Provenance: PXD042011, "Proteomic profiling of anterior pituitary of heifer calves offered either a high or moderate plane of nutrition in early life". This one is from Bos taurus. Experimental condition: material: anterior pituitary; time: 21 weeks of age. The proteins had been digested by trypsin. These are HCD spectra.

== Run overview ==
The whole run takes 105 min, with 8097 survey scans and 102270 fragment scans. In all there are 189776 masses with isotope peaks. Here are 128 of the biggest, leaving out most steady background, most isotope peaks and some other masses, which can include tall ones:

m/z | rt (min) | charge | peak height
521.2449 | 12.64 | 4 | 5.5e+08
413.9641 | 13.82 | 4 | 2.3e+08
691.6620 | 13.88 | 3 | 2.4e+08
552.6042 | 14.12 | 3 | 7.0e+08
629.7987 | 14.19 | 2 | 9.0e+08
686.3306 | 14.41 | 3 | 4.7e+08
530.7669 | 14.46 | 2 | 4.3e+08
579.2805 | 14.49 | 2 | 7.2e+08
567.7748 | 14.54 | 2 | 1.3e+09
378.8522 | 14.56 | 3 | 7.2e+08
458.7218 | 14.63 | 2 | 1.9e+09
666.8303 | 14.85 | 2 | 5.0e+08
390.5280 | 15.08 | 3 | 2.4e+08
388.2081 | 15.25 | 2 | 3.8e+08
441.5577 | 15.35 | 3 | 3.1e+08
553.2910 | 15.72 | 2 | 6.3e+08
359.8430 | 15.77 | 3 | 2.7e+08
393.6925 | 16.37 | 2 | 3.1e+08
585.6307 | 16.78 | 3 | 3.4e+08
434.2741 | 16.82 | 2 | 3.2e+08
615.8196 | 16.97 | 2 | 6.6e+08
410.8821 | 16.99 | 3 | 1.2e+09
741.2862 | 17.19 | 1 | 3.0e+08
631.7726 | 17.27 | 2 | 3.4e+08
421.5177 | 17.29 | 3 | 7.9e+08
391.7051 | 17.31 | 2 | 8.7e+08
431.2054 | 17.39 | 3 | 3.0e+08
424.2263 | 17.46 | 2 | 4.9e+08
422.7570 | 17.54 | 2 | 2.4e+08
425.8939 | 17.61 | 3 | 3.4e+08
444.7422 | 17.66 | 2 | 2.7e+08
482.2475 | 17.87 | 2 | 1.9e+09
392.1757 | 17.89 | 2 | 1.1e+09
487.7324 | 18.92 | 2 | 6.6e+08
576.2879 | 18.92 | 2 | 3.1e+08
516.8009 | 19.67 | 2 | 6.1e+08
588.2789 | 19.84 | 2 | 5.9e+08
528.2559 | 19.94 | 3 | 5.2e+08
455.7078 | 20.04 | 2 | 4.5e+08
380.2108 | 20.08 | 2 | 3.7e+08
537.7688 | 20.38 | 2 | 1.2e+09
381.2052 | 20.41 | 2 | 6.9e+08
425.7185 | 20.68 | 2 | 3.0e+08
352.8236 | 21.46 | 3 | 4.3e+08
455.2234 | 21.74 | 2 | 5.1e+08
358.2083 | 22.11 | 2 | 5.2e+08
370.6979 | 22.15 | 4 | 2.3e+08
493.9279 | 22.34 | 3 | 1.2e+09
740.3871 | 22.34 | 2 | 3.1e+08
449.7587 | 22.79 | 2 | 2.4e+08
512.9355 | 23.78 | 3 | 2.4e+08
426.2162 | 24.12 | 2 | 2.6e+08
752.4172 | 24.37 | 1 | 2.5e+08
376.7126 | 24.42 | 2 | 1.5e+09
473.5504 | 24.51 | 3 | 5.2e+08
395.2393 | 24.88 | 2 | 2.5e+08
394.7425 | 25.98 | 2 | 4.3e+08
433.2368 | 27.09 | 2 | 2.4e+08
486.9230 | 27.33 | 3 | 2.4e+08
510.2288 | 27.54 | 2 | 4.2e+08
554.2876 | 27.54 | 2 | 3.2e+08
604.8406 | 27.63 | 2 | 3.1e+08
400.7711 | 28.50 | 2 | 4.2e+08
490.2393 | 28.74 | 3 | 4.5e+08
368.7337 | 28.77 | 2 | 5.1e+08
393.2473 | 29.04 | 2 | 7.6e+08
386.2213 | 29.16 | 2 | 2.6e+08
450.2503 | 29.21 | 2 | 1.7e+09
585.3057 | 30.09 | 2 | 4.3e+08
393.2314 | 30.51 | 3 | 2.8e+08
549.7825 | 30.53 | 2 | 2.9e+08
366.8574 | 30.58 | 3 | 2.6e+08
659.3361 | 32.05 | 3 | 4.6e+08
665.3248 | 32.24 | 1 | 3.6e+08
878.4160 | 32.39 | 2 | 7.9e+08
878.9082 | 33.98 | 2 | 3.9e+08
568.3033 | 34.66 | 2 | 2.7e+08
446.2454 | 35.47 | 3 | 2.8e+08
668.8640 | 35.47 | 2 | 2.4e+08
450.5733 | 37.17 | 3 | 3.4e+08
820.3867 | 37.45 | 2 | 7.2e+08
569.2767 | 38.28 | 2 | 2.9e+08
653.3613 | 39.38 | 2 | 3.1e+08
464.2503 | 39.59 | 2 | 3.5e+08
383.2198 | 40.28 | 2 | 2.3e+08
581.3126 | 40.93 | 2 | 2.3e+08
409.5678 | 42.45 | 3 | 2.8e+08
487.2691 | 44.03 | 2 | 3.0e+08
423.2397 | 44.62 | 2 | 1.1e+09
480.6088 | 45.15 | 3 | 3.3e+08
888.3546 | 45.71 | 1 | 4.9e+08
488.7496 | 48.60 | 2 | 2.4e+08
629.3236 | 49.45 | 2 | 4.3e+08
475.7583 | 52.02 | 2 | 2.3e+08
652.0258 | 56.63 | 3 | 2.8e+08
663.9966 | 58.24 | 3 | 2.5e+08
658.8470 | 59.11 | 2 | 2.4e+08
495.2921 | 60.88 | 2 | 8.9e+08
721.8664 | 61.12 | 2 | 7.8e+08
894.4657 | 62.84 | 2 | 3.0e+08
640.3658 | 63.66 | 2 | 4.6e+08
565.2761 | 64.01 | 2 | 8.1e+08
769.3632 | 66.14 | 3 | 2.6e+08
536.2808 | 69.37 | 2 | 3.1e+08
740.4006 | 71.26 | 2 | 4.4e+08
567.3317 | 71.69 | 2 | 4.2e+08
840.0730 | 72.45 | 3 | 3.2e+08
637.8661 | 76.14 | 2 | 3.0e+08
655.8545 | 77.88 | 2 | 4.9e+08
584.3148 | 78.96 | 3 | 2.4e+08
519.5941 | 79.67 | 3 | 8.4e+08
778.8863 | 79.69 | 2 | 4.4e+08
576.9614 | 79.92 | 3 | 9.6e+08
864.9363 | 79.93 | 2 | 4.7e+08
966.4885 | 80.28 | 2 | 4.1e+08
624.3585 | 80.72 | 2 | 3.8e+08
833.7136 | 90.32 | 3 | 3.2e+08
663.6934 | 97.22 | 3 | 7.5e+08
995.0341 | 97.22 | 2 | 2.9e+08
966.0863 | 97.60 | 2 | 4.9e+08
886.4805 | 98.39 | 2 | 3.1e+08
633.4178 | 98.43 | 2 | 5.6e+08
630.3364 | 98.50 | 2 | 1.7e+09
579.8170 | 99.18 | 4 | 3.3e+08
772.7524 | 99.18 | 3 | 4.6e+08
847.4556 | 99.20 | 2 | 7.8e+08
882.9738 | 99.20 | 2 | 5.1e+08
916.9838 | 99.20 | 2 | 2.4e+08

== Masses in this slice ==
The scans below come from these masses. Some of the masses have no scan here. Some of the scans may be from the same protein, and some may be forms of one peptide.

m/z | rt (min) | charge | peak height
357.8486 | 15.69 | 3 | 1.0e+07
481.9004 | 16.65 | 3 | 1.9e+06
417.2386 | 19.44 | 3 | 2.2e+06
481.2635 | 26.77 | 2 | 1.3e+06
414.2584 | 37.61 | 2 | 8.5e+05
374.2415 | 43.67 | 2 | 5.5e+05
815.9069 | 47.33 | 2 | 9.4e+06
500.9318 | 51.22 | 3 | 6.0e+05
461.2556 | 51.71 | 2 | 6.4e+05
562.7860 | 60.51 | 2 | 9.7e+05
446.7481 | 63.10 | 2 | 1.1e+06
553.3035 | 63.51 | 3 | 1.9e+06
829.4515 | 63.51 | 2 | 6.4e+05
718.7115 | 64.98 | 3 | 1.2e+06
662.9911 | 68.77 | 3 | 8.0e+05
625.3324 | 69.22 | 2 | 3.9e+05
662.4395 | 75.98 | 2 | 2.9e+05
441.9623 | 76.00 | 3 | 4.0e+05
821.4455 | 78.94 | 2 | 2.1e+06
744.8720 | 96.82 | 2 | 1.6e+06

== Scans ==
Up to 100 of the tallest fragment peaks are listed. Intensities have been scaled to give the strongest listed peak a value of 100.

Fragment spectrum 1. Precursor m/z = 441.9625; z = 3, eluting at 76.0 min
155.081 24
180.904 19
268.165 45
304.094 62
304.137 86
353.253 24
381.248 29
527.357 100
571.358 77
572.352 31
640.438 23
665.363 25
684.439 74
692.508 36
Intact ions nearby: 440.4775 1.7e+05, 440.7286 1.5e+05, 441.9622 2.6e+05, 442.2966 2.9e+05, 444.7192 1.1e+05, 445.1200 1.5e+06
Peak identities:
y5	527.357
y6	640.438
b5	571.358
b6	684.439
int PG	155.081
int LPG	268.165
int ILPG	381.248
Rank 1: RITSLILPGIIK (0.90)
Protein: Guanylate cyclase soluble subunit alpha-1 (GUCY1A1, P19687)

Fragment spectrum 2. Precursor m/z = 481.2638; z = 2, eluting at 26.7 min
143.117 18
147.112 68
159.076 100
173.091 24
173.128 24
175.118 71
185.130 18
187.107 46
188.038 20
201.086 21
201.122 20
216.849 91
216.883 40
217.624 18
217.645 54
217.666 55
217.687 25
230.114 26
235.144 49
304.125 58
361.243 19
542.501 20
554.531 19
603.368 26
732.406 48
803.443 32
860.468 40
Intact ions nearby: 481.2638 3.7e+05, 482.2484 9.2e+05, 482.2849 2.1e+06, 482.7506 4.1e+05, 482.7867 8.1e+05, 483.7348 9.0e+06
Peak identities:
y1	147.112
y3	361.243
y5	603.368
y6	732.406
y7	803.443
y8	860.468
b2	159.076
b3	230.114
Rank 1: TGAELETLK (0.99)
Protein: Nesprin-2 (SYNE2, F1MF78)

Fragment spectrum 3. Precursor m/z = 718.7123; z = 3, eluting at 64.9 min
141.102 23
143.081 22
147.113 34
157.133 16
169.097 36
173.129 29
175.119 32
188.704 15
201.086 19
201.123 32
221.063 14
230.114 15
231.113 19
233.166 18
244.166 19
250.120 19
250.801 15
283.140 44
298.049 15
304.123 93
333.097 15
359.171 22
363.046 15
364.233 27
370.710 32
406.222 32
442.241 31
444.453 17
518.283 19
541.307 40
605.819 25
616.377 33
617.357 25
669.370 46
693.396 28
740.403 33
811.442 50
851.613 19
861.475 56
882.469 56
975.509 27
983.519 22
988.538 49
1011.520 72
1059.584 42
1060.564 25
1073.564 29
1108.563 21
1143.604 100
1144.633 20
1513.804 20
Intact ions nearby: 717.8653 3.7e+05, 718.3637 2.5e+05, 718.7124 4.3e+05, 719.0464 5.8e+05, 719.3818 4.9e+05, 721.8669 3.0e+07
Peak identities:
y1	147.113
y4	518.283
y5	617.357
y7	861.475
y8	975.509
y10	1143.604
b4	442.241
b5	541.307
b6	669.370
b7	740.403
b7^2	370.710
b8	811.442
b8^2	406.222
b9	882.469
b10	1011.520
b11	1108.563
a10	983.519
int PA-CO	141.102
int AA	143.081
int PA	169.097
int AE	201.086
int PAN	283.140
int NPF	359.171
Rank 1: RGDLVQAAAEPANPFVLEEK (0.99)
Protein: Apoptosis and caspase activation inhibitor (AVEN, E1BMD5)

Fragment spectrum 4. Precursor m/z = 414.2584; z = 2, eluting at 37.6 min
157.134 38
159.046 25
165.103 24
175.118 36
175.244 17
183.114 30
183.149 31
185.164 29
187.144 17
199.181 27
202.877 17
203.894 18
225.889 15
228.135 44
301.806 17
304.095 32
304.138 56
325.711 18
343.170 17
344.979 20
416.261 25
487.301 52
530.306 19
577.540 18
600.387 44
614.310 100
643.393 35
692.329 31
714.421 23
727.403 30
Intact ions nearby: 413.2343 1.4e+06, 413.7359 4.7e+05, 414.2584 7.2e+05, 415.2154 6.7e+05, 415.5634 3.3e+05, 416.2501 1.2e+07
Peak identities:
y1	175.118
y3	416.261
y4	487.301
y5	600.387
y6	714.421
b2	228.135
Rank 1: LNLALQR (0.90)
Protein: Guanylate cyclase soluble subunit alpha-1 (GUCY1A1, P19687)

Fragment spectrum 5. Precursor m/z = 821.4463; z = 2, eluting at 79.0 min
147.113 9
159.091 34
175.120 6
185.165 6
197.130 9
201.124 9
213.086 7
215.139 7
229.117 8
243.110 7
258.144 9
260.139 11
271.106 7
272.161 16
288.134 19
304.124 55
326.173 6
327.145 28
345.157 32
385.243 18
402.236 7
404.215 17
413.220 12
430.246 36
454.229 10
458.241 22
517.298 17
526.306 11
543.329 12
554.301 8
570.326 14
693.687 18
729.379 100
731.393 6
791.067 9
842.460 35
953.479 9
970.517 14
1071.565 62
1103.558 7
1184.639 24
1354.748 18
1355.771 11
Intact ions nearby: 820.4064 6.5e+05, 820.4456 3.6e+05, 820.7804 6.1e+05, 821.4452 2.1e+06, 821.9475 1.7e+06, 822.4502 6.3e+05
Peak identities:
y1	147.113
y3	404.215
y4	517.298
y6	729.379
y7	842.460
y8	970.517
y9	1071.565
y10	1184.639
y12	1354.748
b2	288.134
b3	345.157
b4	458.241
y2-H2O	258.144
y7-NH3^2	413.220
b3-H2O	327.145
a2	260.139
a4	430.246
int IT-H2O	197.130
int DI-CO	201.124
int PD	213.086
int IT	215.139
int DI	229.117
int TGL	272.161
int LPD	326.173
int TGLI	385.243
int QLPD	454.229
W immonium	159.091
Rank 1: WTGLITQLPDIQEK (0.99)
Protein: Nesprin-2 (SYNE2, F1MF78)

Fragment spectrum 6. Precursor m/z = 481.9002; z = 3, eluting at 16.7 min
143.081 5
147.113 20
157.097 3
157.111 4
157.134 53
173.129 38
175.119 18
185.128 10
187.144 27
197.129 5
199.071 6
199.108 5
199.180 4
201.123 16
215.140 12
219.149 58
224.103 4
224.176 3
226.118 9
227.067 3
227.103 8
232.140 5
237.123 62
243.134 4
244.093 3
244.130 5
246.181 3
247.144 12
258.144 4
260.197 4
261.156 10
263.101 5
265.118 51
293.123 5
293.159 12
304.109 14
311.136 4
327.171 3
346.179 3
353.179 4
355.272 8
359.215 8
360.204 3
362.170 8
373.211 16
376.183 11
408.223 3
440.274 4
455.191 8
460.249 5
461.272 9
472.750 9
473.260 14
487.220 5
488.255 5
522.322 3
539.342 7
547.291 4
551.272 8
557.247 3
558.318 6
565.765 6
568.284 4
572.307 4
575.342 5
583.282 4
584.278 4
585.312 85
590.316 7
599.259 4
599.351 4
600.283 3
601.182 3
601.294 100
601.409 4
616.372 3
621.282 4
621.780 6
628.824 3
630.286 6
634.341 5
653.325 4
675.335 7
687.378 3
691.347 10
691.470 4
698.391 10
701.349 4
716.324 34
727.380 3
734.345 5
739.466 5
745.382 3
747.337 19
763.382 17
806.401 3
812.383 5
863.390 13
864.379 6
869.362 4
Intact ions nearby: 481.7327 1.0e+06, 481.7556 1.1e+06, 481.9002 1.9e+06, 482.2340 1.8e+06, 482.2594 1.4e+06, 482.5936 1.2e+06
Peak identities:
y1	147.113
y3	373.211
y6	675.335
y7	812.383
y10^2	565.765
y11^2	630.286
b2	185.128
y2-H2O	258.144
y10-NH3^2	557.247
y11-H2O^2	621.282
y11-NH3^2	621.780
b4-H2O	353.179
b7-H2O^2	376.183
a2	157.134
Rank 1: AIEGFNHSSQPEK (0.90)
Protein: UDP-N-acetylhexosamine pyrophosphorylase (UAP1, F1MJP7)

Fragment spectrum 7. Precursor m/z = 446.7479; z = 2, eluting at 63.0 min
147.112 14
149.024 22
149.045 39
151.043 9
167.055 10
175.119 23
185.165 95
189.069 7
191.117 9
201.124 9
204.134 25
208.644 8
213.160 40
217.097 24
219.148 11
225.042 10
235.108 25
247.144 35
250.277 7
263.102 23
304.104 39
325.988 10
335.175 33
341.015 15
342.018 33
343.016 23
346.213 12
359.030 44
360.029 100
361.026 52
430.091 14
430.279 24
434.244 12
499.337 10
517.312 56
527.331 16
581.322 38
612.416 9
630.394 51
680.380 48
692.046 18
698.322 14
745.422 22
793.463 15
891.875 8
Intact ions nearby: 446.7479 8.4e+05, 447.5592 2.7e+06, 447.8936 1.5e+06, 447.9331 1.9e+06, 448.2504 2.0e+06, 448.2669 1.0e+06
Peak identities:
y1	175.119
y4	430.279
y5	517.312
y6	630.394
y7	745.422
b2	263.102
a2	235.108
Rank 1: FDLSALAR (0.99)
Protein: Cation-independent mannose-6-phosphate receptor (IGF2R, P08169)
Apparently also in the isolation window: VLVFVMGK [z=2] - y1 147.112, y2 204.134, b2 213.160, y3 335.175, y4 434.244, y6 680.380, y7 793.463

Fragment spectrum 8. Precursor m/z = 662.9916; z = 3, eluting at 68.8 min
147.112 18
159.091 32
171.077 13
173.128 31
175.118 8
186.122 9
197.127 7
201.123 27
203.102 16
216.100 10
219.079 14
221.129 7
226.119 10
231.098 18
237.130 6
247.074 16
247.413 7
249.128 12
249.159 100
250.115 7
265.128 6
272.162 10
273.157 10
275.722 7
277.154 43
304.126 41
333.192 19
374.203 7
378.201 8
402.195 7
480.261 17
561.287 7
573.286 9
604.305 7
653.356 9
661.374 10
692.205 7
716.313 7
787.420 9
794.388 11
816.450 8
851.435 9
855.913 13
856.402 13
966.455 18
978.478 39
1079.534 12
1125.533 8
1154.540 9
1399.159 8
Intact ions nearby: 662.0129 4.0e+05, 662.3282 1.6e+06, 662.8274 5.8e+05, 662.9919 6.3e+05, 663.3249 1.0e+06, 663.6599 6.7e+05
Peak identities:
y1	147.112
y2	333.192
y3	480.261
y7	978.478
y14^2	855.913
b2	277.154
b3	378.201
a2	249.159
int SGK	273.157
int TSGK	374.203
int SGKE	402.195
W immonium	159.091
Rank 1: YLTETSGKEPTWNFWK (0.90)
Protein: Glutathione peroxidase 7 (GPX7, A6QLY2)

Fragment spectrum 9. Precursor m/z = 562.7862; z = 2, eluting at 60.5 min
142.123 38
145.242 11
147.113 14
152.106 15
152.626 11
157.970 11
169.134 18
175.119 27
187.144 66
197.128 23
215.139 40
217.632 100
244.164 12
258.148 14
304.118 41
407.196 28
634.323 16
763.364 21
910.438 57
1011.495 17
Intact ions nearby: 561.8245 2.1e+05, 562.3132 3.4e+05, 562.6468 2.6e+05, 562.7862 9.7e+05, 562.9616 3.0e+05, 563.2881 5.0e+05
Peak identities:
y1	147.113
y3	407.196
y5	634.323
y6	763.364
y7	910.438
b2	215.139
y2-H2O	258.148
b2-H2O	197.128
a2	187.144
Rank 1: LTFENIMEK (0.99)
Protein: Nesprin-2 (SYNE2, F1MF78)

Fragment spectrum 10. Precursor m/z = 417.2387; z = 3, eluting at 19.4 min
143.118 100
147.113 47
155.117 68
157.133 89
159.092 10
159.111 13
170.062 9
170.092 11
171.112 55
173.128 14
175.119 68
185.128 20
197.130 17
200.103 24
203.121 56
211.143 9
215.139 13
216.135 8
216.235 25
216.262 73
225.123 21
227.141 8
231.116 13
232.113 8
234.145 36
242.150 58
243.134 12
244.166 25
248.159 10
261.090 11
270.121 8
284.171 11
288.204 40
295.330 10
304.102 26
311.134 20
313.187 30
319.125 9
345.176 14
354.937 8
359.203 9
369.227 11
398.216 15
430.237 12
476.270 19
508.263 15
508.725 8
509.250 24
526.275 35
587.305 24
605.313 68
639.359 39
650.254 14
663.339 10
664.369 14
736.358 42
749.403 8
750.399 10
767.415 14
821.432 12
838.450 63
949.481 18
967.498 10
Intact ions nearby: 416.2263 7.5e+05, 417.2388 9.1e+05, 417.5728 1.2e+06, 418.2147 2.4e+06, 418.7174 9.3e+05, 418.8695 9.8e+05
Peak identities:
y1	147.113
y2	284.171
y3	398.216
y4	526.275
y5	639.359
y6	767.415
y7	838.450
b2	171.112
y4-H2O	508.263
y4-NH3	509.250
y6-NH3	750.399
y7-NH3	821.432
y8-NH3	949.481
a2	143.118
int ALQ	313.187
Rank 1: VALQAQIQNHK (0.99)
Protein: Nesprin-2 (SYNE2, F1MF78)

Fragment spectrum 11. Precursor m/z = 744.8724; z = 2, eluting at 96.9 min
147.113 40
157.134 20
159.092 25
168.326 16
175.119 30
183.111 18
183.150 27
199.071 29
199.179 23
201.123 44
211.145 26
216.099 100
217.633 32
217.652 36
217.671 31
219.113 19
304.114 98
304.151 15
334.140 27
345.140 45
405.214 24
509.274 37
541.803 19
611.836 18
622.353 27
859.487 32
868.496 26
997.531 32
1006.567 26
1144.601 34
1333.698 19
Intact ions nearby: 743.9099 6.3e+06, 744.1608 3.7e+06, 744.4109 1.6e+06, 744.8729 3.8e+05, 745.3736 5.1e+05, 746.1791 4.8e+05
Peak identities:
y1	147.113
y4	509.274
y5	622.353
y7	868.496
y8	997.531
y9	1144.601
b2	216.099
b3	345.140
y3-NH3	405.214
b2-NH3	199.071
Rank 1: TNEFEFVLSQFK (0.99)
Protein: Nesprin-2 (SYNE2, F1MF78)

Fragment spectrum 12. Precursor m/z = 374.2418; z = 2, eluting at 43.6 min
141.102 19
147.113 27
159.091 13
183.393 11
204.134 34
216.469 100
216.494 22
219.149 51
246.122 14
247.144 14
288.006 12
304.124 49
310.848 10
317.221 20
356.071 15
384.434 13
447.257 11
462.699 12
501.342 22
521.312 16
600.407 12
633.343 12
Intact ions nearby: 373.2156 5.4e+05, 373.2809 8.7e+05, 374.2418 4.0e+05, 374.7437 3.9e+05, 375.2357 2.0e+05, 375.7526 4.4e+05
Peak identities:
y1	147.113
y2	204.134
y3	317.221
y5	501.342
y6	600.407
b2	247.144
a2	219.149
Rank 1: FVAIIGK (0.99)
Protein: Nesprin-2 (SYNE2, F1MF78)

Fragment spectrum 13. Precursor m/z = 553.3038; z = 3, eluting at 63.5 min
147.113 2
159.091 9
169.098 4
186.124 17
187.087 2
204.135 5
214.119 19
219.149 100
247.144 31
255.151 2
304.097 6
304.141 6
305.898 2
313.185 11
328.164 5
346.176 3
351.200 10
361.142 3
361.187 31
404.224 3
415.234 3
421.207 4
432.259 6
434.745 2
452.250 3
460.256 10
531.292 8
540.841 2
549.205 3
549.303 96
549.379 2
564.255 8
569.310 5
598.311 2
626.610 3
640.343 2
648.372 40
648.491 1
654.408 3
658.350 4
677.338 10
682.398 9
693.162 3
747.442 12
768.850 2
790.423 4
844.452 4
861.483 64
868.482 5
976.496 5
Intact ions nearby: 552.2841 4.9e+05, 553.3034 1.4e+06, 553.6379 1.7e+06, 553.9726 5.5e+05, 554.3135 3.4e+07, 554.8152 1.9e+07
Peak identities:
y4	404.224
y5	564.255
y6	677.338
y7	790.423
y8	976.496
b5	569.310
b6	682.398
b7	868.482
b7^2	434.745
a6	654.408
W immonium	159.091
Rank 1: RVNQAIWLLC(+57.02)TGAR (0.90)
Protein: Small ribosomal subunit protein uS7 (RPS5, Q5E988)

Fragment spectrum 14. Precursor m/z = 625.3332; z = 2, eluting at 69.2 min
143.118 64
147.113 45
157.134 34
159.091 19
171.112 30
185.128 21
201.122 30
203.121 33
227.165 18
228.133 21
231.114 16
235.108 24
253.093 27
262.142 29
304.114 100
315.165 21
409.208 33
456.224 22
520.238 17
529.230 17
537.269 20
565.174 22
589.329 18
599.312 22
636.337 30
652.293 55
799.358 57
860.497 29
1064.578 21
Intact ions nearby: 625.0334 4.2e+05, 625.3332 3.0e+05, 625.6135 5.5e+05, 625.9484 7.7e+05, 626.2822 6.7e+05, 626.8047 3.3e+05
Peak identities:
y1	147.113
y4	537.269
y5	636.337
b2	228.133
b3	315.165
y4-NH3	520.238
W immonium	159.091
Rank 1: LNSWIVFNEK (0.85)
Protein: Nesprin-2 (SYNE2, F1MF78)

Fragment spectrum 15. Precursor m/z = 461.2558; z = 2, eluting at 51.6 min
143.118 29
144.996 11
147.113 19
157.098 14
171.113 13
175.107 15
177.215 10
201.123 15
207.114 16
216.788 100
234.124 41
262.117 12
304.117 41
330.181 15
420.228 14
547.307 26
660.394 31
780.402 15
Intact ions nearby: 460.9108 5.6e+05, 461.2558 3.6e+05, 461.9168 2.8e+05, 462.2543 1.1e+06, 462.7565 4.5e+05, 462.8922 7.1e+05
Peak identities:
y1	147.113
y5	547.307
y6	660.394
b2	262.117
a2	234.124
Rank 1: NFLASIEK (0.90)
Protein: Nesprin-2 (SYNE2, F1MF78)

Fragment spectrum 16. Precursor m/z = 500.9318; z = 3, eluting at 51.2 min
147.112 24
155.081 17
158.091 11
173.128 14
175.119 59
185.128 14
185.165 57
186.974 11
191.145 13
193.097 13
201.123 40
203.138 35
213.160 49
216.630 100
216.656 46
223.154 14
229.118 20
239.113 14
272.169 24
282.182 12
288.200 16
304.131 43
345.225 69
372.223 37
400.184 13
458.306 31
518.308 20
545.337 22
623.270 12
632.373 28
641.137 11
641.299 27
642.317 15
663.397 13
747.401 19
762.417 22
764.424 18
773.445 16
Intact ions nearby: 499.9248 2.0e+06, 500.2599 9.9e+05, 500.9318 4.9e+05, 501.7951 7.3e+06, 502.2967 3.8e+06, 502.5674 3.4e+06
Peak identities:
y1	175.119
y2	288.200
y3	345.225
y4	458.306
y5	545.337
y6	632.373
y7	747.401
b5	641.299
y1-NH3	158.091
Rank 1: FLHQDIDSSLGIR (0.99)
Protein: Cation-independent mannose-6-phosphate receptor (IGF2R, P08169)

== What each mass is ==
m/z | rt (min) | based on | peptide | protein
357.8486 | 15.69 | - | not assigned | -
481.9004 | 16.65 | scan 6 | AIEGFNHSSQPEK | UAP1
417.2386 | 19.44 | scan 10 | VALQAQIQNHK | SYNE2
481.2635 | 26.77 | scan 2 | TGAELETLK | SYNE2
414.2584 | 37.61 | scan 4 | LNLALQR | GUCY1A1
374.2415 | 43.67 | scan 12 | FVAIIGK | SYNE2
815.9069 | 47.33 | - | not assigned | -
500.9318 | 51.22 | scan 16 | FLHQDIDSSLGIR | IGF2R
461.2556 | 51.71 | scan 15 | NFLASIEK | SYNE2
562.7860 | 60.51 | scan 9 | LTFENIMEK | SYNE2
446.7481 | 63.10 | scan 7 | FDLSALAR | IGF2R
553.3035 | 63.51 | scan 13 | RVNQAIWLLC(+57.02)TGAR | RPS5
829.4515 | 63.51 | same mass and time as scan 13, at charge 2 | RVNQAIWLLC(+57.02)TGAR | RPS5
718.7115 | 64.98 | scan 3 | RGDLVQAAAEPANPFVLEEK | AVEN
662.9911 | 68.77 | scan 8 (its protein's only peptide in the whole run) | YLTETSGKEPTWNFWK | GPX7 (rests on one peptide)
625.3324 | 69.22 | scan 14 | LNSWIVFNEK | SYNE2
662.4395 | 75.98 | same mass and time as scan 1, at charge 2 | RITSLILPGIIK | GUCY1A1
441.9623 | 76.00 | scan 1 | RITSLILPGIIK | GUCY1A1
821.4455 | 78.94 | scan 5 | WTGLITQLPDIQEK | SYNE2
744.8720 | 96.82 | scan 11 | TNEFEFVLSQFK | SYNE2

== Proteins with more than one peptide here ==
- Scans 1 and 4: 2 peptides of Guanylate cyclase soluble subunit alpha-1 (GUCY1A1, P19687). These scans cover residues 90-96 and 210-221 of its 691 residues.
- Scans 2, 5, 9, 10, 11, 12, 14 and 15: 8 peptides of Nesprin-2 (SYNE2, F1MF78). These scans cover residues 2568-2575, 2845-2851, 3640-3648, 4775-4785, 5042-5055, 5494-5505, 5922-5931 and 6601-6609 of its 6920 residues.
- Scans 7 and 16: 2 peptides of Cation-independent mannose-6-phosphate receptor (IGF2R, P08169). These scans cover residues 493-500 and 1062-1074 of its 2499 residues.